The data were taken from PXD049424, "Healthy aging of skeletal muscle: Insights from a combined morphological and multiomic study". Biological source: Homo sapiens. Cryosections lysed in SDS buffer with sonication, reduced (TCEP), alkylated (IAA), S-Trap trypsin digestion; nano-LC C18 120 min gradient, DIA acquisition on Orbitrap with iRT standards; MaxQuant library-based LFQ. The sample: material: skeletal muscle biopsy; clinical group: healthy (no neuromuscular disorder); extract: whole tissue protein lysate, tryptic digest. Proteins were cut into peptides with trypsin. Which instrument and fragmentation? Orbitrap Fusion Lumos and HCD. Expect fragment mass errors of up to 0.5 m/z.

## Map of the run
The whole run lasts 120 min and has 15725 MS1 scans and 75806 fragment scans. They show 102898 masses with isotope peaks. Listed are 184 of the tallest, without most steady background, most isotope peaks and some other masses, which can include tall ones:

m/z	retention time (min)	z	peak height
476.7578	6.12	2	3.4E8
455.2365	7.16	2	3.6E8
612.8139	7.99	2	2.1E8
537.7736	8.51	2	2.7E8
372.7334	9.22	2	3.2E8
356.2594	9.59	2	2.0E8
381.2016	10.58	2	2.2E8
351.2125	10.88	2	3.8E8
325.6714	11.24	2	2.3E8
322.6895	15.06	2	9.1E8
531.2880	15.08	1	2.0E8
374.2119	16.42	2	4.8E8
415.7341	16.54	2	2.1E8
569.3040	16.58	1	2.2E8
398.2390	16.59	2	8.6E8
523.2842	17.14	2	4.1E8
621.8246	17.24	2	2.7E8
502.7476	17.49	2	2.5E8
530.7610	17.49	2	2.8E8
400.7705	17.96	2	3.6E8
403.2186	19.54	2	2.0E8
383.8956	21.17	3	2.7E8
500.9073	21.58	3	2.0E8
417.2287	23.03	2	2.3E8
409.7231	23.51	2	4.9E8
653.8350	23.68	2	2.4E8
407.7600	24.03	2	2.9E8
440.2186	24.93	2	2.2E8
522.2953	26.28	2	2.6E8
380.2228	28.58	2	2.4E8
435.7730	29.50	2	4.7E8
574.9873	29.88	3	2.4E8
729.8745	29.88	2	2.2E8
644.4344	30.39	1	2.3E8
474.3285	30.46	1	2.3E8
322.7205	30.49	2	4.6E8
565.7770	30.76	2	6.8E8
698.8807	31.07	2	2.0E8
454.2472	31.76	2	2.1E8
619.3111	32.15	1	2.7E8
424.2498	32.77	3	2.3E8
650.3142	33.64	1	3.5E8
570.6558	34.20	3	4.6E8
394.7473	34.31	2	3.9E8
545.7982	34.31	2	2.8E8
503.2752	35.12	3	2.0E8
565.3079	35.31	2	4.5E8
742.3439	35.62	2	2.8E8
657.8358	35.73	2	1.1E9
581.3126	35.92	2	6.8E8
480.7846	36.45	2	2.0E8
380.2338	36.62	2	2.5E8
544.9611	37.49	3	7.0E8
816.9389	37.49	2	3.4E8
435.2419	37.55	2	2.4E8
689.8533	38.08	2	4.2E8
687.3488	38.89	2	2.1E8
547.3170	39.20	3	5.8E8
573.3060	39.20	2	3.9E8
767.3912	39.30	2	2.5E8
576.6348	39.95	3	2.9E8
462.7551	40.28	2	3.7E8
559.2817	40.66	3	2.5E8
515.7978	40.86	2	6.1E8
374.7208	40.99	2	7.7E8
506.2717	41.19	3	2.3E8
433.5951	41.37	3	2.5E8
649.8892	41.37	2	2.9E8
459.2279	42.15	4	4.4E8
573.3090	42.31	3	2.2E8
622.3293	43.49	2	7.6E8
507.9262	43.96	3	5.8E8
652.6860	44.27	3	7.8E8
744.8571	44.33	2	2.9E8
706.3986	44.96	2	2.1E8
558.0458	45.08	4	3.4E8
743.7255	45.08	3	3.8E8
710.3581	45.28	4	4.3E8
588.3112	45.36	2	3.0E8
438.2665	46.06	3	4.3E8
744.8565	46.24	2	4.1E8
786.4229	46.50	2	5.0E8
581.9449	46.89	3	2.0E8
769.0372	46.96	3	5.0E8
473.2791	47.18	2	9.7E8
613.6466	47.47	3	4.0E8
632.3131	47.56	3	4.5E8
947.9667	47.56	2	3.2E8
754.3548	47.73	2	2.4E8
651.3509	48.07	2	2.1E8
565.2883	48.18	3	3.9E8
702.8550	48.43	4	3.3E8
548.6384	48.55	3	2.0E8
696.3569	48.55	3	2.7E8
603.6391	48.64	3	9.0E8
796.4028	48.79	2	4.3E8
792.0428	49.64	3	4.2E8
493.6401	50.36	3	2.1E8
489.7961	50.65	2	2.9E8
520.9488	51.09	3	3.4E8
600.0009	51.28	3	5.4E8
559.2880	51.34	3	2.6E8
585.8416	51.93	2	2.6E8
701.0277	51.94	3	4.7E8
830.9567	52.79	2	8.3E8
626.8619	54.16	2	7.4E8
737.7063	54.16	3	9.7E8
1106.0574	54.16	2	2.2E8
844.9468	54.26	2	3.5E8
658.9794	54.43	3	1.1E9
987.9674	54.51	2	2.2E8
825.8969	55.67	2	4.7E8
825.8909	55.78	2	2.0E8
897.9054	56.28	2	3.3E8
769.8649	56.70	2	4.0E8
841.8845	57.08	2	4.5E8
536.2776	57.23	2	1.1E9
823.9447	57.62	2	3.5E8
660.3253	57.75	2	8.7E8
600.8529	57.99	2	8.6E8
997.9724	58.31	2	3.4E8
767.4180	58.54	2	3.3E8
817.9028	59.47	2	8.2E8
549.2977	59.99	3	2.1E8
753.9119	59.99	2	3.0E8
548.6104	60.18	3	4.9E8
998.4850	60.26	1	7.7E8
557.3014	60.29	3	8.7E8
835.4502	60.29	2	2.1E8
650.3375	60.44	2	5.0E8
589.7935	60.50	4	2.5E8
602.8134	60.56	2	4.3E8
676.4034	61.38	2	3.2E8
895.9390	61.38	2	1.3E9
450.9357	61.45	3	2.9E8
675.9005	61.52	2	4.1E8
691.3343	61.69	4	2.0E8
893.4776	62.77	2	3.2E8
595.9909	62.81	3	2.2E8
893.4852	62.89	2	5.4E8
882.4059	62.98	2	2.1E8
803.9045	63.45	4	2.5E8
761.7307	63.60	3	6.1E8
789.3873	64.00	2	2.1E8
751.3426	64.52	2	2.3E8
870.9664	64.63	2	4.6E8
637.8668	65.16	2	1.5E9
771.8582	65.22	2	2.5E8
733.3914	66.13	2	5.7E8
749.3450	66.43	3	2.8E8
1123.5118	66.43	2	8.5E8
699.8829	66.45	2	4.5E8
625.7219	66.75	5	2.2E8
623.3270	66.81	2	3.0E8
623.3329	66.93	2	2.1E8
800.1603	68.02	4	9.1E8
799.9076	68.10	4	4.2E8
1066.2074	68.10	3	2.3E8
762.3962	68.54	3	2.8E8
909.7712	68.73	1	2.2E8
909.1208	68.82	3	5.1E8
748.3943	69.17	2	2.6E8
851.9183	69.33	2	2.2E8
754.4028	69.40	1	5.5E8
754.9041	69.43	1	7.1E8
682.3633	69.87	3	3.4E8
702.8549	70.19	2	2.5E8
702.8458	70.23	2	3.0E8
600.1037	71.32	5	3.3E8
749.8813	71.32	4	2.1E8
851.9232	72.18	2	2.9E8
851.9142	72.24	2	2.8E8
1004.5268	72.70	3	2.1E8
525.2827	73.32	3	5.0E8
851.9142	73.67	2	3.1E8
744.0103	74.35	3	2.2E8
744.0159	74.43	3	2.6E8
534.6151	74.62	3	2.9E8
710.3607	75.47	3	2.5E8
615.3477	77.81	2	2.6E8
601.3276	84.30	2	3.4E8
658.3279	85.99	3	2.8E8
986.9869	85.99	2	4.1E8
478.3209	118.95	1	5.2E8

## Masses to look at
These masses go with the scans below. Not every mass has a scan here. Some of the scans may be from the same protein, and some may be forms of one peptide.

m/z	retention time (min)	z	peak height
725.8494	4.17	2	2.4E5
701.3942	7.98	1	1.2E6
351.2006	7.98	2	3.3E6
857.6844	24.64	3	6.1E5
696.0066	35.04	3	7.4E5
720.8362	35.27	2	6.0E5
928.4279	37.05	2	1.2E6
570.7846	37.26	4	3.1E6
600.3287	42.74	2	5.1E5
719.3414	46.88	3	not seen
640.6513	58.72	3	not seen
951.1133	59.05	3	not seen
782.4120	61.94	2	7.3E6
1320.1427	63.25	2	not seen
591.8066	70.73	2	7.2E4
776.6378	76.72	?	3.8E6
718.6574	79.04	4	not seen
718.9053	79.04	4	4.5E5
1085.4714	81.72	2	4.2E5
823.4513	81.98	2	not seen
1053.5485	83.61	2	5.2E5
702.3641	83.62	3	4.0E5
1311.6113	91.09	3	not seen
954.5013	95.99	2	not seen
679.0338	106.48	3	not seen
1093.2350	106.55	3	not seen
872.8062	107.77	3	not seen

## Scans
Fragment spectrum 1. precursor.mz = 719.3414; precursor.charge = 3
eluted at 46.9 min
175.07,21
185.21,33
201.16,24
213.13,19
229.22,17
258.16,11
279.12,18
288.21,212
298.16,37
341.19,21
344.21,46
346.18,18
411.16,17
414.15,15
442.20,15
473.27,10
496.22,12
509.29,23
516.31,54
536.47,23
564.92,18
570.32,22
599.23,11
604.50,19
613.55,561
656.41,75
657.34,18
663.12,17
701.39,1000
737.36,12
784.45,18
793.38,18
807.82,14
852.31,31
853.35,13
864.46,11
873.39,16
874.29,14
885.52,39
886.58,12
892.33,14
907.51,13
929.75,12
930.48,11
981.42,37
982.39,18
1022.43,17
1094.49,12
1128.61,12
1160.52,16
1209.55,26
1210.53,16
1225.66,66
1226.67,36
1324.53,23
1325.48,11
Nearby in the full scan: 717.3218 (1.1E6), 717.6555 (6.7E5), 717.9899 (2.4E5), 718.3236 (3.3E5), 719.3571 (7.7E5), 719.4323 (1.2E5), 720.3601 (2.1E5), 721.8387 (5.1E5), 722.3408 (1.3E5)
Annotated peaks:
| m/z | ion |
|---|---|
| 298.16 | y2 +C[+47.9847]K |
Suggested sequence: AGLTNWHAGNIEVGHGMIC[+47.9847]K - 35%

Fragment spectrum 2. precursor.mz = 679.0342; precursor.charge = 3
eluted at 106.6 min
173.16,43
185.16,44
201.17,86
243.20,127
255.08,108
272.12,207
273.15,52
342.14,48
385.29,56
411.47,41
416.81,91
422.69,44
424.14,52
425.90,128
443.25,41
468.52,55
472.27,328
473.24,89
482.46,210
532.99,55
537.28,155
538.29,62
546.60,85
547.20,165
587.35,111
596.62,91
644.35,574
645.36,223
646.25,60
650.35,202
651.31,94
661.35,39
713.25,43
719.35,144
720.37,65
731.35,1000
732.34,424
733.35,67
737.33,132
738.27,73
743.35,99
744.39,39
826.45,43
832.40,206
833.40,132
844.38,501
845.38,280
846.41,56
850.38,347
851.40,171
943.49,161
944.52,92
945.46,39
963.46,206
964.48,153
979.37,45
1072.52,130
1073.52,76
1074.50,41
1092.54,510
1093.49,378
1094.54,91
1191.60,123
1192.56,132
Annotated peaks:
| m/z | ion |
|---|---|
| 272.12 | y2 +PR |
| 385.29 | y3 +L |
| 472.27 | y4 +S |
| 587.35 | y5 +D |
| 644.35 | y6 +G |
| 731.35 | y7 +S |
| 844.38 | y8 +L |
| 422.69 | y8^2+ |
| 943.49 | y9 +V |
| 1072.52 | y10 +E |
| 173.16 | b2 +DG |
| 424.14 | b4 +HN |
| 650.35 | b6 +LI |
| 737.33 | b7 +S |
| 850.38 | b8 +L |
| 425.90 | b8^2+ |
| 963.46 | b9 +L |
| 482.46 | b9^2+ |
| 1092.54 | b10 +E |
| 547.20 | b10^2+ |
| 1191.60 | b11 +V |
| 596.62 | b11^2+ |
| 255.08 | y2-NH3 |
| 713.25 | y7-H2O |
| 826.45 | y8-H2O |
| 719.35 | b7-H2O |
| 832.40 | b8-H2O |
| 537.28 | b5 or y10^2+ |
| 473.24 | y4 isotope |
| 645.36 | y6 isotope |
| 651.31 | b6 isotope |
| 732.34 | y7 isotope |
| 738.27 | b7 isotope |
| 845.38 | y8 isotope |
| 851.40 | b8 isotope |
| 944.52 | y9 isotope |
| 964.48 | b9 isotope |
| 1073.52 | y10 isotope |
| 1093.49 | b10 isotope |
Suggested sequence: DGHNLISLLEVLSGDSLPR - 99%

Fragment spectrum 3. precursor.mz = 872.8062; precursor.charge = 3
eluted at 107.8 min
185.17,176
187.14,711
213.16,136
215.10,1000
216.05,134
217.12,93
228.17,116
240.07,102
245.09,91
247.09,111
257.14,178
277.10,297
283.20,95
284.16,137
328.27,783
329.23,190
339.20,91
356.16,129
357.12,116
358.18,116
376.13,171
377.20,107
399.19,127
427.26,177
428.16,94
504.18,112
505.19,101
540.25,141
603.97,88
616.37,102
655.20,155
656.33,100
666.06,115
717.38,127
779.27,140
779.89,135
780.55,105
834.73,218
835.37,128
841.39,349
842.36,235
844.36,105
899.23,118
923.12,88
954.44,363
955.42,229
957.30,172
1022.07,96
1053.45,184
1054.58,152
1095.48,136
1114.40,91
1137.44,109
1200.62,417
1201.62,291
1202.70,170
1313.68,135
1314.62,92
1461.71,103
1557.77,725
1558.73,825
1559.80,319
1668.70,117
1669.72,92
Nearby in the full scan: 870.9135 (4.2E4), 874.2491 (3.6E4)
Annotated peaks:
| m/z | ion |
|---|---|
| 284.16 | y2 +HK |
| 540.25 | y4 +QQ |
| 655.20 | y5 +D |
| 841.39 | y6 +W |
| 954.44 | y7 +L |
| 1053.45 | y8 +V |
| 1200.62 | y9 +F |
| 1313.68 | y10 +L |
| 1557.77 | y12 +PF |
| 779.27 | y12^2+ |
| 957.30 | y15^2+ +VQQ |
| 1095.48 | y17^2+ +FE |
| 215.10 | b2 +TL |
| 427.26 | b4 +LV |
| 187.14 | a2 |
| 328.27 | b3 or y5^2+ |
| 842.36 | y6 isotope |
| 955.42 | y7 isotope |
| 1054.58 | y8 isotope |
| 1201.62 | y9 isotope |
| 1314.62 | y10 isotope |
| 1558.73 | y12 isotope |
Suggested sequence: TLLVFEVQQPFLFVLWDQQHK at M+1 - 50% or TLLVFEVQQ[+0.9840]PFLFVLWDQQHK - 20% or TLLVFEVQ[+0.9840]QPFLFVLWDQQHK - 10%

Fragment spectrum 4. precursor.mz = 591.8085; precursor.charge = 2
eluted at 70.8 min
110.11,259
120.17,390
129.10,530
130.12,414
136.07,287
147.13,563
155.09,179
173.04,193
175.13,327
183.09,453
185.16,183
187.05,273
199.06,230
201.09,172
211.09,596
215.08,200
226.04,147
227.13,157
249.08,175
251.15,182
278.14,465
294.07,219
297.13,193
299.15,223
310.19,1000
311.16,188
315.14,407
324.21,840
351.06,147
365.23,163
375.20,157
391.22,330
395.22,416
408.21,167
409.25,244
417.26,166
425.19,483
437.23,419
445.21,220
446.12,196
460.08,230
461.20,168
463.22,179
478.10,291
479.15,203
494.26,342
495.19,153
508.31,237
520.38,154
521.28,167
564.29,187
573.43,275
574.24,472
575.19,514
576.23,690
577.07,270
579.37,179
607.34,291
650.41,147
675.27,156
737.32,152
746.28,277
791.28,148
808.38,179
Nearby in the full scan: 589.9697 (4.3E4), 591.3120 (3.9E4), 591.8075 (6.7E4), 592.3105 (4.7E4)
Annotated peaks:
| m/z | ion |
|---|---|
| 147.13 | y1 +K |
| 310.19 | y2 +Y |
| 425.19 | y3 +D |
| 576.23 | y4 +C[+47.9847] |
| 675.27 | y5 +V |
| 746.28 | y6 +A |
| 211.09 | b2 +LP |
| 324.21 | b3 +L |
| 437.23 | b4 +L |
| 508.31 | b5 +A |
| 607.34 | b6 +V |
| 129.10 | y1-H2O |
| 408.21 | y3-NH3 |
| 183.09 | a2 |
| 409.25 | a4 |
| 136.07 | imm Y |
| 577.07 | y4 isotope |
Suggested sequence: LPLLAVC[+47.9847]DYK - 90%

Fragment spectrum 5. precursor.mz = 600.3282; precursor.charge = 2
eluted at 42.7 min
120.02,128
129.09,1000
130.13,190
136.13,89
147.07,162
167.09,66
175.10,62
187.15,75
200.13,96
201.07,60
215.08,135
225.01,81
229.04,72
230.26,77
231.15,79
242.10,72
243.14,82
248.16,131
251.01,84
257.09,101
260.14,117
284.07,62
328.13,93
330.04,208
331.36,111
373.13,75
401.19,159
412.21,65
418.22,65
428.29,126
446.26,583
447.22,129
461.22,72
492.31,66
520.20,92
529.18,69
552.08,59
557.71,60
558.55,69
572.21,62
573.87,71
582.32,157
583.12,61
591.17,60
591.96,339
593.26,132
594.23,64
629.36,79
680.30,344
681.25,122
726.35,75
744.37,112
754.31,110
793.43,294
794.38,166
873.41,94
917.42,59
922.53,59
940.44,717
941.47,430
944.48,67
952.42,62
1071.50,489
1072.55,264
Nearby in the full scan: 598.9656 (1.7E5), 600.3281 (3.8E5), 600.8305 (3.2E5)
Annotated peaks:
| m/z | ion |
|---|---|
| 260.14 | y2 +LK |
| 593.26 | y5 +GEF |
| 175.10 | b2 +SS |
| 793.43 | b7 |
| 940.44 | b8 +F |
| 129.09 | y1-H2O |
| 242.10 | y2-H2O |
| 243.14 | y2-NH3 |
| 922.53 | b8-H2O |
| 147.07 | y1 or a2 |
| 120.02 | imm F |
| 136.13 | imm Y |
| 594.23 | y5 isotope |
| 794.38 | b7 isotope |
| 941.47 | b8 isotope |
Suggested sequence: SSRYLGEFLK - 80% or QEYMKIFLK - 15%
More than one peptide fits the precursor and some of the fragments.

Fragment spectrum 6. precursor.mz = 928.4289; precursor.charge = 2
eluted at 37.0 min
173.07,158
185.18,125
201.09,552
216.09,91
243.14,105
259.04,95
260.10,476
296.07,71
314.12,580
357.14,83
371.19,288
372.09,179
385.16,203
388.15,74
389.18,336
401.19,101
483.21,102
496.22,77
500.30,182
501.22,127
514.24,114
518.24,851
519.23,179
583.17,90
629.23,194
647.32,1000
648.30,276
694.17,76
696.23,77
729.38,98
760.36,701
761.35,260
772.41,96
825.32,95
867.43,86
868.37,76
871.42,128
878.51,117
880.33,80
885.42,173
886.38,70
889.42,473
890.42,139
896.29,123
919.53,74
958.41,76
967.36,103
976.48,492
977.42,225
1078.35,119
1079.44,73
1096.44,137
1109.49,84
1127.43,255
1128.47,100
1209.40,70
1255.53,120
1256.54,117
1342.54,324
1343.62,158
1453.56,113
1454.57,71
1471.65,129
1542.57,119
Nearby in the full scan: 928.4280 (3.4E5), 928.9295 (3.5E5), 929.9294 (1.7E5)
Annotated peaks:
| m/z | ion |
|---|---|
| 260.10 | y2 +LK |
| 389.18 | y3 +E |
| 518.24 | y4 +E |
| 647.32 | y5 +E |
| 760.36 | y6 +L |
| 889.42 | y7 +E |
| 976.48 | y8 +S |
| 1127.43 | y9 +C[+47.9847] |
| 1255.53 | y10 +K |
| 1342.54 | y11 +S |
| 1471.65 | y12 +E |
| 1542.57 | y13 +A |
| 201.09 | b2 +AE |
| 314.12 | b3 +L |
| 385.16 | b4 +A |
| 514.24 | b5 +E |
| 729.38 | b7 +SK |
| 880.33 | b8 +C[+47.9847] |
| 967.36 | b9 +S |
| 1096.44 | b10 +E |
| 1209.40 | b11 +L |
| 243.14 | y2-NH3 |
| 371.19 | y3-H2O |
| 500.30 | y4-H2O |
| 629.23 | y5-H2O |
| 871.42 | y7-H2O |
| 958.41 | y8-H2O |
| 1109.49 | y9-H2O |
| 1453.56 | y12-H2O |
| 296.07 | b3-H2O |
| 496.22 | b5-H2O |
| 583.17 | b6-H2O |
| 1078.35 | b10-H2O |
| 173.07 | a2 |
| 357.14 | a4 |
| 919.53 | precursor-H2O^2+ |
| 519.23 | y4 isotope |
| 648.30 | y5 isotope |
| 761.35 | y6 isotope |
| 890.42 | y7 isotope |
| 977.42 | y8 isotope |
| 1128.47 | y9 isotope |
| 1256.54 | y10 isotope |
| 1343.62 | y11 isotope |
Suggested sequence: AELAESKC[+47.9847]SELEEELK - 90%

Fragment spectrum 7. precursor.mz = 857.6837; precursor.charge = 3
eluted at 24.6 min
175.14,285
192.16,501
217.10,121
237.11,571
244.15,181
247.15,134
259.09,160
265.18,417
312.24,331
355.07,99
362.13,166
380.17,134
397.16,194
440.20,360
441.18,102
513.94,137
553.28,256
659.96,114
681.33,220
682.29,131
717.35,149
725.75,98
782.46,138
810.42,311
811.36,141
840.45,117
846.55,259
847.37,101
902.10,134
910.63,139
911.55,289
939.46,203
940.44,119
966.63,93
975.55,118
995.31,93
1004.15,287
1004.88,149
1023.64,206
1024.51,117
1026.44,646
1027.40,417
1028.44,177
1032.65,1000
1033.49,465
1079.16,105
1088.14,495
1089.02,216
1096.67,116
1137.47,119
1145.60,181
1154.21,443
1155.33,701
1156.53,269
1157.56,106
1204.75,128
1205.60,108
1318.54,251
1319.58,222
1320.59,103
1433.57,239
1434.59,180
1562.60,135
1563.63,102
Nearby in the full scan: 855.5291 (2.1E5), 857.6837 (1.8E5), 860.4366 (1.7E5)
Annotated peaks:
| m/z | ion |
|---|---|
| 175.14 | y1 +R |
| 312.24 | y2 +H |
| 440.20 | y3 +Q |
| 553.28 | y4 +L |
| 681.33 | y5 +Q |
| 810.42 | y6 +E |
| 939.46 | y7 +E |
| 1026.44 | y8 +S |
| 513.94 | y8^2+ |
| 1155.33 | y9 +E |
| 1318.54 | y10 +Y |
| 659.96 | y10^2+ |
| 1433.57 | y11 +D |
| 717.35 | y11^2+ |
| 1562.60 | y12 +E |
| 846.55 | y13^2+ +E |
| 975.55 | y15^2+ +EE |
| 1004.15 | y16^2+ +G |
| 1032.65 | y17^2+ +G |
| 1096.67 | y18^2+ +Q |
| 1154.21 | y19^2+ +D |
| 1204.75 | y20^2+ +T |
| 265.18 | b2 +YT |
| 380.17 | b3 +D |
| 1137.47 | y9-H2O |
| 247.15 | b2-H2O |
| 362.13 | b3-H2O |
| 237.11 | a2 |
| 441.18 | y3 isotope |
| 811.36 | y6 isotope |
| 940.44 | y7 isotope |
| 1027.40 | y8 isotope |
| 1319.58 | y10 isotope |
| 1434.59 | y11 isotope |
| 1563.63 | y12 isotope |
Suggested sequence: YTDQGGEEEEDYESEEQLQHR - 99%

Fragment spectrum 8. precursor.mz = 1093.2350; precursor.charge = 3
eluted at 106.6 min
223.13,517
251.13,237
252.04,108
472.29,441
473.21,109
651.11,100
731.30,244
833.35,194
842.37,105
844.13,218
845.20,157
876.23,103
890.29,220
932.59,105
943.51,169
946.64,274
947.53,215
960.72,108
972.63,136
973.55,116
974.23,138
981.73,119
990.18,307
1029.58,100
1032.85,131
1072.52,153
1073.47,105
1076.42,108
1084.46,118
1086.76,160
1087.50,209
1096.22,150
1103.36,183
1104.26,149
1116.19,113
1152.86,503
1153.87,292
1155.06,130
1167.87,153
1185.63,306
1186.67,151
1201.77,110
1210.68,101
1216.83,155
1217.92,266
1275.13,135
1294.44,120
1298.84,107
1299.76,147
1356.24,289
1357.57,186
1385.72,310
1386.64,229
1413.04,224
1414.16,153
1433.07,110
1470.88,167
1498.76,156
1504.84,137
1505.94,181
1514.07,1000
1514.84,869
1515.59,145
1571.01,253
Annotated peaks:
| m/z | ion |
|---|---|
| 472.29 | y4 |
| 731.30 | y7 +SGD |
| 943.51 | y9 +VL |
| 1072.52 | y10 +E |
| 1185.63 | y11 +L |
| 1298.84 | y12 +L |
| 1385.72 | y13 +S |
| 1498.76 | y14 +I |
| 960.72 | y18^2+ |
| 1096.22 | y20^2+ +RD |
| 1152.86 | y21^2+ +L |
| 1275.13 | y23^2+ +ED |
| 1356.24 | y24^2+ +Y |
| 1413.04 | y25^2+ +L |
| 1514.07 | y27^2+ +SD |
| 251.13 | b2 +HI |
| 1357.57 | b11 |
| 833.35 | b14^2+ +GHN |
| 890.29 | b15^2+ +L |
| 946.64 | b16^2+ +I |
| 990.18 | b17^2+ +S |
| 1103.36 | b19^2+ +LL |
| 1167.87 | b20^2+ +E |
| 1504.84 | y27-H2O^2+ |
| 223.13 | a2 |
| 473.21 | y4 isotope |
| 1073.47 | y10 isotope |
| 1186.67 | y11 isotope |
Suggested sequence: HISDLYEDLRDGHNLISLLEVLSGDSLPR at M+1 - 75% or HISDLYEDLRDGHN[+0.9840]LISLLEVLSGDSLPR - 5%
A deamidated peptide is hard to tell from a heavier isotope of the unmodified one.

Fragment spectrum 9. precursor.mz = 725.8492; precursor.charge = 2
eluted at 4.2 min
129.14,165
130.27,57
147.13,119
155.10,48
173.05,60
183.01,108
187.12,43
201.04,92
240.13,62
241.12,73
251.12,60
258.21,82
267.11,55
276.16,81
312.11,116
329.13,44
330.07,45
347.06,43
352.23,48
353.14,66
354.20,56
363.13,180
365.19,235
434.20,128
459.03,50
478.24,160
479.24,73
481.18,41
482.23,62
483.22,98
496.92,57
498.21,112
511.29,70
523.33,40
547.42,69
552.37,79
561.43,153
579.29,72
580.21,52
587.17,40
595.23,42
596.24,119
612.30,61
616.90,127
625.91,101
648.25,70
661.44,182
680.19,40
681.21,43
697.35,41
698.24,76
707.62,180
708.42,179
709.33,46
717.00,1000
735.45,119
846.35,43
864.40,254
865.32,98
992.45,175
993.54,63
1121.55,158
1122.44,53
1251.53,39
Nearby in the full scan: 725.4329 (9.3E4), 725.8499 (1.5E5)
Annotated peaks:
| m/z | ion |
|---|---|
| 147.13 | y1 +K |
| 276.16 | y2 +E |
| 363.13 | y3 +S |
| 434.20 | y4 +A |
| 547.42 | y5 +L |
| 648.25 | y6 +T |
| 735.45 | y7 +S |
| 864.40 | y8 +E |
| 992.45 | y9 +K |
| 496.92 | y9^2+ |
| 1121.55 | y10 +E |
| 561.43 | y10^2+ |
| 625.91 | y11^2+ +E |
| 661.44 | y12^2+ +A |
| 201.04 | b2 +EA |
| 330.07 | b3 +E |
| 459.03 | b4 +E |
| 587.17 | b5 +K |
| 129.14 | y1-H2O |
| 258.21 | y2-H2O |
| 846.35 | y8-H2O |
| 616.90 | y11-H2O^2+ |
| 183.01 | b2-H2O |
| 312.11 | b3-H2O |
| 698.24 | b6-H2O |
| 173.05 | a2 |
| 717.00 | precursor-H2O^2+ |
| 865.32 | y8 isotope |
| 993.54 | y9 isotope |
| 1122.44 | y10 isotope |
Suggested sequence: EAEEKESTLASEK - 99%

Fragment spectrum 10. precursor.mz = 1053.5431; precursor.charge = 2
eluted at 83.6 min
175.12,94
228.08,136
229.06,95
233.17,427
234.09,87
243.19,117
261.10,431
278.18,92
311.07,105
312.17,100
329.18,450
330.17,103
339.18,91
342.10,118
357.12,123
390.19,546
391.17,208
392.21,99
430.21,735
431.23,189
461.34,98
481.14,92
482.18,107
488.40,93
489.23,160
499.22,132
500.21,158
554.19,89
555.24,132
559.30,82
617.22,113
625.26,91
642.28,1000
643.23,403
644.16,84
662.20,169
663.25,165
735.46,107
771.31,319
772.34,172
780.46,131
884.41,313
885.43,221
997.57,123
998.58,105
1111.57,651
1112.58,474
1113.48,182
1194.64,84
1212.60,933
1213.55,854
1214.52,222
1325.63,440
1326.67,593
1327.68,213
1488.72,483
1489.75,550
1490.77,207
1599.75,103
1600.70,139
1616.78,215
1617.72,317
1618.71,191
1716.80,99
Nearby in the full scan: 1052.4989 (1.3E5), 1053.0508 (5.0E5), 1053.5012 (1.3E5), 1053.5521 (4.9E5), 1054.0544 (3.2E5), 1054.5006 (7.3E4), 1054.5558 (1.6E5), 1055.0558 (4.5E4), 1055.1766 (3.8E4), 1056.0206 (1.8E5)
Annotated peaks:
| m/z | ion |
|---|---|
| 175.12 | y1 +R |
| 329.18 | y3 +PG |
| 430.21 | y4 +T |
| 642.28 | y6 +PD |
| 771.31 | y7 +E |
| 884.41 | y8 +I |
| 997.57 | y9 +L |
| 499.22 | y9^2+ |
| 1111.57 | y11 +GG |
| 1212.60 | y12 +T |
| 1325.63 | y13 +L |
| 1488.72 | y14 +Y |
| 1617.72 | y15 +Q[+0.9840] |
| 1716.80 | y16 +V |
| 261.10 | b2 +FL |
| 390.19 | b3 +E |
| 489.23 | b4 +V |
| 311.07 | y3-H2O |
| 625.26 | y6-NH3 |
| 1599.75 | y15-H2O |
| 1600.70 | y15-NH3 |
| 243.19 | b2-H2O |
| 233.17 | a2 |
| 1194.64 | a11 or y12-H2O |
| 431.23 | y4 isotope |
| 643.23 | y6 isotope |
| 772.34 | y7 isotope |
| 885.43 | y8 isotope |
| 1112.58 | y11 isotope |
| 1213.55 | y12 isotope |
| 1489.75 | y14 isotope |
| 1618.71 | y15 isotope |
Suggested sequence: FLEVQ[+0.9840]YLTGGLIEPDTPGR - 75%

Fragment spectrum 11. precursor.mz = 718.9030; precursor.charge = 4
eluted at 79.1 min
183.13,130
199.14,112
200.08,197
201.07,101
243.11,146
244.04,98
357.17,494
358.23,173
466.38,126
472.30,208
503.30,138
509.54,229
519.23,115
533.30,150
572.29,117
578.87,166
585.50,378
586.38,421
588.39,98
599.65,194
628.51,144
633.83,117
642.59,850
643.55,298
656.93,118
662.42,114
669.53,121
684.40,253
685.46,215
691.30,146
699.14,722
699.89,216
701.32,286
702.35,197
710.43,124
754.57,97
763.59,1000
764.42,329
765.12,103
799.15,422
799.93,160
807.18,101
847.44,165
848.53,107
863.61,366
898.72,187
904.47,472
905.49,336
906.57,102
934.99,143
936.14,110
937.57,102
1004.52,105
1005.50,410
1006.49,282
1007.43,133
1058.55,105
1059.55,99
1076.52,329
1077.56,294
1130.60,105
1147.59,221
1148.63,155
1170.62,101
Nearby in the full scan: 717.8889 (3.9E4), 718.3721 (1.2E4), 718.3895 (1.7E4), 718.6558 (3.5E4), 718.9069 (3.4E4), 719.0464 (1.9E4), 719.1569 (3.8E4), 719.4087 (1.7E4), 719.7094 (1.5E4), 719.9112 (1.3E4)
Annotated peaks:
| m/z | ion |
|---|---|
| 357.17 | y3 +PIK |
| 472.30 | y4 +D |
| 585.50 | y5 +I |
| 684.40 | y6 +V |
| 847.44 | y7 +Y |
| 904.47 | y8 +G |
| 1005.50 | y9 +T |
| 1076.52 | y10 +A |
| 1147.59 | y11 +A |
| 1170.62 | b11 |
| 642.59 | b12^2+ +L |
| 699.14 | b13^2+ +L |
| 763.59 | b14^2+ +E |
| 799.15 | b15^2+ +A |
| 863.61 | b16^2+ +Q[+0.9840] |
| 934.99 | b18^2+ +AA |
| 243.11 | y2-NH3 |
| 1058.55 | y10-H2O |
| 1130.60 | y11-NH3 |
| 754.57 | b14-H2O^2+ |
| 1004.52 | b20-H2O^2+ |
| 358.23 | y3 isotope |
| 848.53 | y7 isotope |
| 905.49 | y8 isotope |
| 1006.49 | y9 isotope |
| 1148.63 | y11 isotope |
Suggested sequence: KGIIRPGTAFELLEAQ[+0.9840]AATGYVIDPIK - 65% or KGIIRPGTAFELLEAQAATGYVIDPIK at M+1 - 10%

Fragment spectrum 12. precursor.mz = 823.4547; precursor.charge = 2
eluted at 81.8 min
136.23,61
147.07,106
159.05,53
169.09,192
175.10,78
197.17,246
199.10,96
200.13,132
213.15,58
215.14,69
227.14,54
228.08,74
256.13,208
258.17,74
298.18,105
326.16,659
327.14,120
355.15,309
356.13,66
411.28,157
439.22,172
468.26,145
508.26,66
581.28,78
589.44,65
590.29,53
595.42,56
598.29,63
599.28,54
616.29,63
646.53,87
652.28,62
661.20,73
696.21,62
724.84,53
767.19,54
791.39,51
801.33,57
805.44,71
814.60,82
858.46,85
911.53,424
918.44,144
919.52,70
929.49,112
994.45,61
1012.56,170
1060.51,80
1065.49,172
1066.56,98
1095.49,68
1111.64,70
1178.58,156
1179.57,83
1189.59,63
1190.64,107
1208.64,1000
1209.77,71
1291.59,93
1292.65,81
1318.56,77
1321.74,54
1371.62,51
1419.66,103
Annotated peaks:
| m/z | ion |
|---|---|
| 175.10 | y1 +R |
| 326.16 | y2 +C[+47.9847] |
| 652.28 | y5 +VAR |
| 1178.58 | y9 |
| 1291.59 | y10 +L |
| 646.53 | y10^2+ |
| 1419.66 | y11 +Q |
| 227.14 | b2 +LL |
| 355.15 | b3 +Q |
| 468.26 | b4 +L |
| 994.45 | b8 |
| 199.10 | a2 |
| 814.60 | precursor-H2O^2+ |
| 356.13 | b3 isotope |
| 1179.57 | y9 isotope |
| 1292.65 | y10 isotope |
Suggested sequence: LLQLRC[+57.0215]LPVARC[+47.9847]R - 90%

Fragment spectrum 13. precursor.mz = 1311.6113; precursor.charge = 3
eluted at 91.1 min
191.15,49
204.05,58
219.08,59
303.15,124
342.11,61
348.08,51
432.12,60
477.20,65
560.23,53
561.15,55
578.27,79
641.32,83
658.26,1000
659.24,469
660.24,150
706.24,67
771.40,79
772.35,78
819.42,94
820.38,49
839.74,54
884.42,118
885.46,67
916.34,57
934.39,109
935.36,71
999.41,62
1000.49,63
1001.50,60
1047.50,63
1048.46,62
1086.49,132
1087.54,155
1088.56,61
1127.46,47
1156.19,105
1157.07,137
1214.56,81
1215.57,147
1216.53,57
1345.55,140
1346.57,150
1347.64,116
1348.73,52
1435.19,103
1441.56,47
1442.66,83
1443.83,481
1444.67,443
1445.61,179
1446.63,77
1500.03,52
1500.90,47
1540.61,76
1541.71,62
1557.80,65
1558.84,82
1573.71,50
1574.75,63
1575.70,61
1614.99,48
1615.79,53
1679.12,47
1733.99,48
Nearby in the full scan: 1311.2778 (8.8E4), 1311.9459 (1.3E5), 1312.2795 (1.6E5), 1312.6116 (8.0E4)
Annotated peaks:
| m/z | ion |
|---|---|
| 303.15 | y2 +QR |
| 432.12 | y3 +E |
| 561.15 | y4 +E |
| 658.26 | y5 +P |
| 771.40 | y6 +I |
| 884.42 | y7 +L |
| 999.41 | y8 +D |
| 1086.49 | y9 +S |
| 1215.57 | y10 +Q[+0.9840] |
| 1346.57 | y11 +M |
| 1574.75 | y13 +EV |
| 1443.83 | y27^2+ |
| 1500.03 | y28^2+ +I |
| 219.08 | b2 +AF |
| 348.08 | b3 +E |
| 477.20 | b4 +E |
| 578.27 | b5 +T |
| 706.24 | b6 +Q |
| 819.42 | b7 +I |
| 934.39 | b8 +D |
| 1047.50 | b9 +I |
| 641.32 | y5-NH3 |
| 560.23 | b5-H2O |
| 916.34 | b8-H2O |
| 1127.46 | b10-NH3 |
| 191.15 | a2 |
| 659.24 | y5 isotope |
| 820.38 | b7 isotope |
| 885.46 | y7 isotope |
| 935.36 | b8 isotope |
| 1216.53 | y10 isotope |
| 1347.64 | y11 isotope |
| 1575.70 | y13 isotope |
Suggested sequence: AFEETQIDIPGGGSHGGSTMSLWEVMQ[+0.9840]SDLIPEEQR - 60% or AFEETQIDIPGGGSHGGSTMSLWEVMQSDLIPEEQR at M+1 - 15%
A deamidated peptide is hard to tell from a heavier isotope of the unmodified one.

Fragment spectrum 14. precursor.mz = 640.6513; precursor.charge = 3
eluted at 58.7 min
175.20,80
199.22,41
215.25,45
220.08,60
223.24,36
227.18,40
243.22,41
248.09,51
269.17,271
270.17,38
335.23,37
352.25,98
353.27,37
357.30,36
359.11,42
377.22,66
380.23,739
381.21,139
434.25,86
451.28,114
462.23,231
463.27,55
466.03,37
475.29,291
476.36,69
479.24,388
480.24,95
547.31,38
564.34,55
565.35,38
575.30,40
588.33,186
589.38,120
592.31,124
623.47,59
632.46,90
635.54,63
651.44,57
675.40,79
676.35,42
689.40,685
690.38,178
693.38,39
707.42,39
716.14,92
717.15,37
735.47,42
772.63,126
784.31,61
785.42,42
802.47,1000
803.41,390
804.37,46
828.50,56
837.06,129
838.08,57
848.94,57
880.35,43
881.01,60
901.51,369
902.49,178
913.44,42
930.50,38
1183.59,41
Annotated peaks:
| m/z | ion |
|---|---|
| 802.47 | y7 |
| 930.50 | y8 +K |
| 466.03 | y8^2+ |
| 651.44 | y11^2+ +EEL |
| 716.14 | y12^2+ +E |
| 772.63 | y13^2+ +L |
| 837.06 | y14^2+ +E |
| 248.09 | b2 +C[+57.0215]S |
| 377.22 | b3 +E |
| 243.22 | y2-NH3 |
| 357.30 | y3-NH3 |
| 359.11 | b3-H2O |
| 220.08 | a2 |
| 462.23 | a4 |
| 803.41 | y7 isotope |
Suggested sequence: C[+57.0215]SELEEELKNVTNNLK - 99%

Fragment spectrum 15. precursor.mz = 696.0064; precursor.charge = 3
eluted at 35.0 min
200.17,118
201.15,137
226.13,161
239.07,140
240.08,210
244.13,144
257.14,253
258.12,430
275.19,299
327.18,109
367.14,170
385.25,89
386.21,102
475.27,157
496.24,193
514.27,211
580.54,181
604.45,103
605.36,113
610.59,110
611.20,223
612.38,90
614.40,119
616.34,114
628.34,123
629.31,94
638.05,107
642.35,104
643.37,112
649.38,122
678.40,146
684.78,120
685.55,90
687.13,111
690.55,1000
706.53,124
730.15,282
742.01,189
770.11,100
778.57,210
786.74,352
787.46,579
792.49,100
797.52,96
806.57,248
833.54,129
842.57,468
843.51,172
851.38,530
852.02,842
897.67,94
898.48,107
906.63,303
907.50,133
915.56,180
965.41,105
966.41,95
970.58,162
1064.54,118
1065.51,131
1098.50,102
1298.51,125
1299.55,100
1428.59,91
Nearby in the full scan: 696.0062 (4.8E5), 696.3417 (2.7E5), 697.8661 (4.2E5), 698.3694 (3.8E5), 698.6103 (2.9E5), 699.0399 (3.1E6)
Annotated peaks:
| m/z | ion |
|---|---|
| 275.19 | y2 +QK |
| 475.27 | y4 +AE |
| 604.45 | y5 +E |
| 580.54 | y10^2+ |
| 638.05 | y11^2+ +D |
| 730.15 | y13^2+ +AL |
| 786.74 | y14^2+ +N |
| 851.38 | y15^2+ +E |
| 915.56 | y16^2+ +K |
| 257.14 | b2 +[+27.9949]-LD |
| 385.25 | b3 +K |
| 514.27 | b4 +E |
| 628.34 | b5 +N |
| 642.35 | b11^2+ |
| 706.53 | b12^2+ +Q |
| 742.01 | b13^2+ +A |
| 806.57 | b14^2+ +E |
| 906.63 | b16^2+ +AE |
| 970.58 | b17^2+ +Q |
| 386.21 | y3-H2O |
| 239.07 | b2-H2O |
| 367.14 | b3-H2O |
| 496.24 | b4-H2O |
| 1065.51 | b9-H2O |
| 797.52 | b14-H2O^2+ |
| 897.67 | b16-H2O^2+ |
| 258.12 | b4^2+ or y2-NH3 |
Suggested sequence: [+27.9949]-LDKENALDRAEQAEAEQK - 85%

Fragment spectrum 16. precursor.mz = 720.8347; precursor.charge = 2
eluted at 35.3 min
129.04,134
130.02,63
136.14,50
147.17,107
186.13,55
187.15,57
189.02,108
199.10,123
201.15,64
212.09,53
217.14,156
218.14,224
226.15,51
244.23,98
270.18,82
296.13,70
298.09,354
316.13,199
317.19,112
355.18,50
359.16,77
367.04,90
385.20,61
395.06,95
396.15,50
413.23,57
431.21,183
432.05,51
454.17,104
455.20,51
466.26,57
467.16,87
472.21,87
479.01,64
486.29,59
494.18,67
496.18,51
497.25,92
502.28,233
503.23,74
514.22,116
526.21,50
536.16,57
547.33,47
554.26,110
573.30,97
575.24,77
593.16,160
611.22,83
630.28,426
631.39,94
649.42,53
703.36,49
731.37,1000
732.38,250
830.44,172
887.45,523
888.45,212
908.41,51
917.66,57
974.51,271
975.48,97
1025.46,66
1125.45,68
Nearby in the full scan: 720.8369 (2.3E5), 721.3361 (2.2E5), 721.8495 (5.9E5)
Annotated peaks:
| m/z | ion |
|---|---|
| 147.17 | y1 +K |
| 218.14 | y2 +A |
| 317.19 | y3 +V |
| 431.21 | y4 +N |
| 502.28 | y5 +A |
| 573.30 | y6 +A |
| 630.28 | y7 +G |
| 731.37 | y8 +T |
| 830.44 | y9 +V |
| 887.45 | y10 +G |
| 974.51 | y11 +S |
| 1125.45 | y12 +C[+47.9847] |
| 217.14 | b2 +DT |
| 316.13 | b3 +V |
| 467.16 | b4 +C[+47.9847] |
| 611.22 | b6 +SG |
| 129.04 | y1-H2O |
| 201.15 | y2-NH3 |
| 413.23 | y4-H2O |
| 199.10 | b2-H2O |
| 298.09 | b3-H2O |
| 536.16 | b5-H2O |
| 593.16 | b6-H2O |
| 189.02 | a2 |
| 526.21 | a5 |
| 554.26 | b5 or y12-H2O^2+ |
| 432.05 | y4 isotope |
| 503.23 | y5 isotope |
| 631.39 | y7 isotope |
| 732.38 | y8 isotope |
| 888.45 | y10 isotope |
| 975.48 | y11 isotope |
Suggested sequence: DTVC[+47.9847]SGVTGAANVAK - 90%

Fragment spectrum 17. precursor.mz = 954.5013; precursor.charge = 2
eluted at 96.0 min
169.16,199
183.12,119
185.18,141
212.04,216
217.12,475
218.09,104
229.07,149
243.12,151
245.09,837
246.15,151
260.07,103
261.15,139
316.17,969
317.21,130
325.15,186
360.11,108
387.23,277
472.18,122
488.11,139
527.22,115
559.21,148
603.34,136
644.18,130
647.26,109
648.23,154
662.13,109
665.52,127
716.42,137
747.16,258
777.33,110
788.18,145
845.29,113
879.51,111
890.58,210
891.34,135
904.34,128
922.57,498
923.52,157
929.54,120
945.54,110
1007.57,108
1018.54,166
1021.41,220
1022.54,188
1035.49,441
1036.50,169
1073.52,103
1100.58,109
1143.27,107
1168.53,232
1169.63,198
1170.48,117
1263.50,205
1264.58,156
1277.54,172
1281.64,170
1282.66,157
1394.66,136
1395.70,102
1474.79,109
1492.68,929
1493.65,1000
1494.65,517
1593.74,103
Annotated peaks:
| m/z | ion |
|---|---|
| 246.15 | y2 +VK |
| 648.23 | y6 |
| 777.33 | y7 +E |
| 890.58 | y8 +L |
| 1021.41 | y9 +M |
| 1168.53 | y10 +F |
| 1281.64 | y11 +L |
| 1395.70 | y12 +N |
| 1492.68 | y13 +P |
| 245.09 | b2 +LM |
| 316.17 | b3 +A |
| 229.07 | y2-NH3 |
| 217.12 | a2 |
| 387.23 | a4 |
| 1169.63 | y10 isotope |
| 1282.66 | y11 isotope |
| 1493.65 | y13 isotope |
Suggested sequence: LMAVPNLFMLETVDSVK at M+1 - 70% or LMAVPN[+0.9840]LFMLETVDSVK - 15%
A deamidated peptide is hard to tell from a heavier isotope of the unmodified one.

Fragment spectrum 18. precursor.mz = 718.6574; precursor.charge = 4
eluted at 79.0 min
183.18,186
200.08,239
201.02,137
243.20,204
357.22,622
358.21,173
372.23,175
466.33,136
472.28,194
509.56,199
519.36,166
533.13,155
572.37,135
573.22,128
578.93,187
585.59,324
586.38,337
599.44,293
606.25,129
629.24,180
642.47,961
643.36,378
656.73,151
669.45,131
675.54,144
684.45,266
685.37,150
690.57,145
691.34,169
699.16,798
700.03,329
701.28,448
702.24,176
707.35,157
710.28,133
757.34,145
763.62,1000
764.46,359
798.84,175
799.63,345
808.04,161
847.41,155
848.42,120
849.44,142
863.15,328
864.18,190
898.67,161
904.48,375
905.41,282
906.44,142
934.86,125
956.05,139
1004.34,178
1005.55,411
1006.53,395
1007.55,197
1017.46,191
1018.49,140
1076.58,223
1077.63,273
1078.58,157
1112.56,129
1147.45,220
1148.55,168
Annotated peaks:
| m/z | ion |
|---|---|
| 357.22 | y3 +PIK |
| 472.28 | y4 +D |
| 684.45 | y6 +VI |
| 847.41 | y7 +Y |
| 904.48 | y8 +G |
| 1005.55 | y9 +T |
| 1076.58 | y10 +A |
| 642.47 | b12^2+ |
| 699.16 | b13^2+ +L |
| 763.62 | b14^2+ +E |
| 798.84 | b15^2+ +A |
| 863.15 | b16^2+ +Q |
| 898.67 | b17^2+ +A |
| 243.20 | y2-NH3 |
| 358.21 | y3 isotope |
| 685.37 | y6 isotope |
Suggested sequence: KGIIRPGTAFELLEAQAATGYVIDPIK - 99%

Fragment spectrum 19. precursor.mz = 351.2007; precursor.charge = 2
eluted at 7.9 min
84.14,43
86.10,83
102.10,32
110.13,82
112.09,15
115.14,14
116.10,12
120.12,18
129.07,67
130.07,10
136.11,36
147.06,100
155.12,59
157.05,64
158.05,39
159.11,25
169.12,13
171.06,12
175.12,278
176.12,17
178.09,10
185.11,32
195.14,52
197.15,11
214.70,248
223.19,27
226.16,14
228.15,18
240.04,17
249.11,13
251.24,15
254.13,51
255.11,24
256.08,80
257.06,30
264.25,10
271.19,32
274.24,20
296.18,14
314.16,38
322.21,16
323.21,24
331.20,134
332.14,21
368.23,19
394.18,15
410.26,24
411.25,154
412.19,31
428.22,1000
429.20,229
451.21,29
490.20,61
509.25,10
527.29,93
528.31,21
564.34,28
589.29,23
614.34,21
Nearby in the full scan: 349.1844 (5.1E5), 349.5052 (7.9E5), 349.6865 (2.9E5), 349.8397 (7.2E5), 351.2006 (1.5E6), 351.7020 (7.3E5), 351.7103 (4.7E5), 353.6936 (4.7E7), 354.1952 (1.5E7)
Annotated peaks:
| m/z | ion |
|---|---|
| 331.20 | y3 +GVR |
| 428.22 | y4 +P |
| 214.70 | y4^2+ |
| 614.34 | y6 +SV |
| 314.16 | y3-NH3 |
| 411.25 | y4-NH3 |
| 147.06 | a2 |
| 175.12 | b2 or y1 |
| 527.29 | y5 or b6 |
| 412.19 | y4-NH3 isotope |
| 429.20 | y4 isotope |
Suggested sequence: SSVPGVR - 90%

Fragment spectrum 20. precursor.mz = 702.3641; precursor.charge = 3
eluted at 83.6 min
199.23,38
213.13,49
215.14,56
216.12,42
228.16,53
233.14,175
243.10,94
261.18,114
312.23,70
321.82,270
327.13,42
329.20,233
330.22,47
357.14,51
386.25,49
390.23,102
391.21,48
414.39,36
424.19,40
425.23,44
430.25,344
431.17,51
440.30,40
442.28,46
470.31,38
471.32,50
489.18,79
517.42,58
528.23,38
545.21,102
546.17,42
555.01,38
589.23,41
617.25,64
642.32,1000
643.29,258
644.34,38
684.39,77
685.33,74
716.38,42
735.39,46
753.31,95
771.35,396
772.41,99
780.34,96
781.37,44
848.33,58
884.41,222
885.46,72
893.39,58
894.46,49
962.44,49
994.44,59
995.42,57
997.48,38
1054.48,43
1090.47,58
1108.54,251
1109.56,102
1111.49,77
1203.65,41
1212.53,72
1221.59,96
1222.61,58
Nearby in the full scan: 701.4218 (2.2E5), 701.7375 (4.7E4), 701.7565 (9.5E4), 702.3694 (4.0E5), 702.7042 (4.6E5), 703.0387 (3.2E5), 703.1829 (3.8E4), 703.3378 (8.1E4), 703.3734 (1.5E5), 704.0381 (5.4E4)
Annotated peaks:
| m/z | ion |
|---|---|
| 329.20 | y3 +PGR |
| 430.25 | y4 +T |
| 545.21 | y5 +D |
| 642.32 | y6 +P |
| 321.82 | y6^2+ |
| 771.35 | y7 +E |
| 386.25 | y7^2+ |
| 884.41 | y8 +I |
| 997.48 | y9 +L |
| 1054.48 | y10 +G |
| 1111.49 | y11 +G |
| 1212.53 | y12 +T |
| 261.18 | b2 +FL |
| 390.23 | b3 +E |
| 489.18 | b4 +V |
| 617.25 | b5 +Q |
| 780.34 | b6 +Y |
| 893.39 | b7 +L |
| 994.44 | b8 +T |
| 1108.54 | b10 +GG |
| 1221.59 | b11 +L |
| 753.31 | y7-H2O |
| 243.10 | b2-H2O |
| 471.32 | b4-H2O |
| 1203.65 | b11-H2O |
| 233.14 | a2 |
| 431.17 | y4 isotope |
| 546.17 | y5 isotope |
| 643.29 | y6 isotope |
| 772.41 | y7 isotope |
| 781.37 | b6 isotope |
| 885.46 | y8 isotope |
| 1109.56 | b10 isotope |
| 1222.61 | b11 isotope |
Suggested sequence: FLEVQYLTGGLIEPDTPGR - 90%

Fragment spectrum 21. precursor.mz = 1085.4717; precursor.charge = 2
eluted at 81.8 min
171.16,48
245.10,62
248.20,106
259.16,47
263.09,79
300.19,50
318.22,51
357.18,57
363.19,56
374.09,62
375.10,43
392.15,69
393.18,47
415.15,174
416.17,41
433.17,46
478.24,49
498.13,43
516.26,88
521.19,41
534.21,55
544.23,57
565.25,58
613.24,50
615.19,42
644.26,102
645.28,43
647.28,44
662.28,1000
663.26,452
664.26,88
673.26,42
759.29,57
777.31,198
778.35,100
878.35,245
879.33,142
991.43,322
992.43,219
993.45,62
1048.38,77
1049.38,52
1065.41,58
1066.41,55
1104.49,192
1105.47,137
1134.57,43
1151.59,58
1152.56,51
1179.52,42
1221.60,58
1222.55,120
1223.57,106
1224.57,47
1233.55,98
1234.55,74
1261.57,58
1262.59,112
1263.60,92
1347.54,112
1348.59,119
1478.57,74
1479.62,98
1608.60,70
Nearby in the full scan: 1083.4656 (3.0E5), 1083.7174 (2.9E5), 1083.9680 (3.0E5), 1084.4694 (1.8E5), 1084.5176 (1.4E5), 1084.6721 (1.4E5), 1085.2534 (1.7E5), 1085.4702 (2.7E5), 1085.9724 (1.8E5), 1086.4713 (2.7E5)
Annotated peaks:
| m/z | ion |
|---|---|
| 248.20 | y2 +TK |
| 363.19 | y3 +D |
| 478.24 | y4 +D |
| 565.25 | y5 +S |
| 662.28 | y6 +P |
| 777.31 | y7 +D |
| 878.35 | y8 +T |
| 991.43 | y9 +L |
| 1104.49 | y10 +I |
| 1233.55 | y11 +E |
| 1348.59 | y12 +N[+0.9840] |
| 1479.62 | y13 +M |
| 1608.60 | y14 +E |
| 171.16 | b2 +GL |
| 318.22 | b3 +F |
| 433.17 | b4 +D |
| 1066.41 | b9 |
| 1179.52 | b10 +I |
| 644.26 | y6-H2O |
| 759.29 | y7-H2O |
| 300.19 | b3-H2O |
| 415.15 | b4-H2O |
| 544.23 | b5-H2O |
| 673.26 | b6-H2O |
| 1048.38 | b9-H2O |
| 534.21 | a5 |
| 663.26 | y6 isotope |
| 778.35 | y7 isotope |
| 879.33 | y8 isotope |
| 992.43 | y9 isotope |
| 1105.47 | y10 isotope |
| 1234.55 | y11 isotope |
Suggested sequence: GLFDEEMN[+0.9840]EILTDPSDDTK - 95%

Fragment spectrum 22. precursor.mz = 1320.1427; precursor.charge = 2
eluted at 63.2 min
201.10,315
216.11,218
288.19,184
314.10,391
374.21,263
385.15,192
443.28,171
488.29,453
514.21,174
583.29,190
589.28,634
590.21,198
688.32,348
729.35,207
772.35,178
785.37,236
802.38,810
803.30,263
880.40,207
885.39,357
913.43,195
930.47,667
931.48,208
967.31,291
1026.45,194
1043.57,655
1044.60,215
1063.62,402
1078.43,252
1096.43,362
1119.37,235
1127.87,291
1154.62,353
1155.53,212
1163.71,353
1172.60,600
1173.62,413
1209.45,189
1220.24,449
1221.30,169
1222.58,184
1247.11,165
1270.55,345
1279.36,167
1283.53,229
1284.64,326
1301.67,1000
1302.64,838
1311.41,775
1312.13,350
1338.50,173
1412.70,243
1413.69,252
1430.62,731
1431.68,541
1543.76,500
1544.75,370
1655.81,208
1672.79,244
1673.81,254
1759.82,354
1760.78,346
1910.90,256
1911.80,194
Relative to scan 6, the neutral mass is about 783.43 Da heavier. The peaks in common include scan 6's b2, b3, b4, b5, b7, b9, b10 and b11. Moved by the same mass: scan 6's y2 to 1043.57 (y9 here), y3 to 1172.60 (y10 here), y4 to 1301.67 (y11 here), y5 to 1430.62 (y12 here), y6 to 1543.76 (y13 here).
Annotated peaks:
| m/z | ion |
|---|---|
| 374.21 | y3 +NLK |
| 488.29 | y4 +N |
| 589.28 | y5 +T |
| 688.32 | y6 +V |
| 802.38 | y7 +N |
| 930.47 | y8 +K |
| 1043.57 | y9 +L |
| 1172.60 | y10 +E |
| 1301.67 | y11 +E |
| 1430.62 | y12 +E |
| 1543.76 | y13 +L |
| 772.35 | y13^2+ |
| 1672.79 | y14 +E |
| 1759.82 | y15 +S |
| 1910.90 | y16 +C[+47.9847] |
| 1063.62 | y18^2+ +SK |
| 1127.87 | y19^2+ +E |
| 1163.71 | y20^2+ +A |
| 1220.24 | y21^2+ +L |
| 201.10 | b2 +AE |
| 314.10 | b3 +L |
| 385.15 | b4 +A |
| 514.21 | b5 +E |
| 729.35 | b7 +SK |
| 967.31 | b9 +C[+47.9847]S |
| 1096.43 | b10 +E |
| 1209.45 | b11 +L |
| 1338.50 | b12 +E |
| 1247.11 | b22^2+ |
| 785.37 | y7-NH3 |
| 913.43 | y8-NH3 |
| 1412.70 | y12-H2O |
| 1413.69 | y12-NH3 |
| 1655.81 | y14-NH3 |
| 583.29 | b6-H2O |
| 1078.43 | b10-H2O |
| 880.40 | b8 or y15^2+ |
| 1026.45 | y9-NH3 or b18^2+ |
| 1154.62 | y10-H2O or y20-H2O^2+ |
| 1284.64 | y22^2+ or y11-NH3 |
| 1311.41 | precursor-H2O^2+ |
| 590.21 | y5 isotope |
| 803.30 | y7 isotope |
| 931.48 | y8 isotope |
| 1044.60 | y9 isotope |
| 1173.62 | y10 isotope |
| 1302.64 | y11 isotope |
| 1431.68 | y12 isotope |
| 1544.75 | y13 isotope |
| 1673.81 | y14 isotope |
| 1760.78 | y15 isotope |
| 1911.80 | y16 isotope |
Suggested sequence: AELAESKC[+47.9847]SELEEELKNVTNNLK - 90%

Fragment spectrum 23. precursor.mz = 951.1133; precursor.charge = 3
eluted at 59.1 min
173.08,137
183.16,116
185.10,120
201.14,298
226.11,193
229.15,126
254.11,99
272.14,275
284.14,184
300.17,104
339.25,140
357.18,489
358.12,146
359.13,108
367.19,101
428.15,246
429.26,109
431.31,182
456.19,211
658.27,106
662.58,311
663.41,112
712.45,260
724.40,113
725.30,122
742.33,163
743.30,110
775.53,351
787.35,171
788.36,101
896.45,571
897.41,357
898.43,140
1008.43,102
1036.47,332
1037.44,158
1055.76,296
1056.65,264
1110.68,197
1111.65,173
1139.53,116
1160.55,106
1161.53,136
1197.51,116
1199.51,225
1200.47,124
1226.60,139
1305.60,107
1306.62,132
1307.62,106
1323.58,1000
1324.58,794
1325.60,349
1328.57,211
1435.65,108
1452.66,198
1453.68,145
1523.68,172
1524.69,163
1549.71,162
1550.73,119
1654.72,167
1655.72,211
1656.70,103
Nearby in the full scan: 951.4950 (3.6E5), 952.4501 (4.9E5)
Annotated peaks:
| m/z | ion |
|---|---|
| 284.14 | y2 +HK |
| 431.31 | y3 +F |
| 712.45 | y6 +PAL |
| 896.45 | y8 +PS |
| 1139.53 | y10 +NE |
| 1226.60 | y11 +S |
| 1323.58 | y12 +P |
| 662.58 | y12^2+ |
| 1452.66 | y13 +E |
| 1523.68 | y14 +A |
| 1654.72 | y15 +M |
| 1055.76 | y19^2+ |
| 201.14 | b2 +EA |
| 272.14 | b3 +A |
| 742.33 | b7 |
| 1197.51 | b11 |
| 1328.57 | b12 +M |
| 1305.60 | y12-H2O |
| 1306.62 | y12-NH3 |
| 1435.65 | y13-NH3 |
| 254.11 | b3-H2O |
| 367.19 | b4-H2O |
| 724.40 | b7-H2O |
| 725.30 | b7-NH3 |
| 173.08 | a2 |
| 357.18 | a4 or y6^2+ |
| 897.41 | y8 isotope |
| 1307.62 | y12-NH3 isotope |
| 1324.58 | y12 isotope |
| 1453.68 | y13 isotope |
| 1524.69 | y14 isotope |
| 1655.72 | y15 isotope |
Suggested sequence: EAALN[+0.9840]NQPMQVMAEPSNEPSPALFHK - 40% or EAALNNQ[+0.9840]PMQVMAEPSNEPSPALFHK - 35% or EAALNN[+0.9840]QPMQVMAEPSNEPSPALFHK - 20%
Too few site-determining ions to place the modification firmly.

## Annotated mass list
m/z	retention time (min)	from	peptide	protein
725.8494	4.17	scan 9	EAEEKESTLASEK	SMTNL1
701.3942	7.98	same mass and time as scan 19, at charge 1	SSVPGVR	-
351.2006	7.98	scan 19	SSVPGVR	-
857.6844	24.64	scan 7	YTDQGGEEEEDYESEEQLQHR	COQ9
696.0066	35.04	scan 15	[+27.9949]-LDKENALDRAEQAEAEQK	TPM3
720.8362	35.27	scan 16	DTVC[+47.9847]SGVTGAANVAK	PLIN4
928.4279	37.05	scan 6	AELAESKC[+47.9847]SELEEELK	TPM3
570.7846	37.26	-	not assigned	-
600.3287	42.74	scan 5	SSRYLGEFLK (uncertain)	-
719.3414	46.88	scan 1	AGLTNWHAGNIEVGHGMIC[+47.9847]K (only a guess)	SMYD1, if the peptide is right
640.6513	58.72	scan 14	C[+57.0215]SELEEELKNVTNNLK	TPM3
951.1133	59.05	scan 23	EAALN[+0.9840]NQPMQVMAEPSNEPSPALFHK (site uncertain)	SMYD1
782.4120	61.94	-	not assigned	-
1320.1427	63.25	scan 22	AELAESKC[+47.9847]SELEEELKNVTNNLK	TPM3
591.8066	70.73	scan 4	LPLLAVC[+47.9847]DYK	PLEC
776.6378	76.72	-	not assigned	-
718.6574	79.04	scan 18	KGIIRPGTAFELLEAQAATGYVIDPIK	PLEC
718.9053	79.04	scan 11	KGIIRPGTAFELLEAQ[+0.9840]AATGYVIDPIK (uncertain)	PLEC, if the peptide is right
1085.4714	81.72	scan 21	GLFDEEMN[+0.9840]EILTDPSDDTK	PLEC
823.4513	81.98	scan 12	LLQLRC[+57.0215]LPVARC[+47.9847]R	COQ9
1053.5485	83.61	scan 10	FLEVQ[+0.9840]YLTGGLIEPDTPGR (uncertain)	PLEC, if the peptide is right
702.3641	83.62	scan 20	FLEVQYLTGGLIEPDTPGR	PLEC
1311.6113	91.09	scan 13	AFEETQIDIPGGGSHGGSTMSLWEVMQ[+0.9840]SDLIPEEQR (uncertain)	PLEC, if the peptide is right
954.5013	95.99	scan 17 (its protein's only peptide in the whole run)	LMAVPNLFMLETVDSVK at M+1 (uncertain)	PLPBP, if the peptide is right (rests on one peptide)
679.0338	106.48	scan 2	DGHNLISLLEVLSGDSLPR	PLEC
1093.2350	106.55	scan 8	HISDLYEDLRDGHNLISLLEVLSGDSLPR at M+1 (uncertain)	PLEC
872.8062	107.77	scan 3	TLLVFEVQQPFLFVLWDQQHK at M+1 (uncertain)	SERPING1, if the peptide is right

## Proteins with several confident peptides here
- Scans 2, 4, 8, 18, 20 and 21: 6 peptides of Plectin (PLEC, Q15149). These scans cover residues 199-227, 944-953, 4092-4118, 4207-4225 and 4524-4542 of its 4684 residues. Scans 10, 11 and 13 may belong here too.
- Scans 6, 14, 15 and 22: 4 peptides of Tropomyosin alpha-3 chain (TPM3, P06753). These scans cover residues 14-31 and 184-206 of its 285 residues.
- Scans 7 and 12: 2 peptides of Ubiquinone biosynthesis protein COQ9, mitochondrial (COQ9, O75208). These scans cover residues 17-29 and 82-102 of its 318 residues.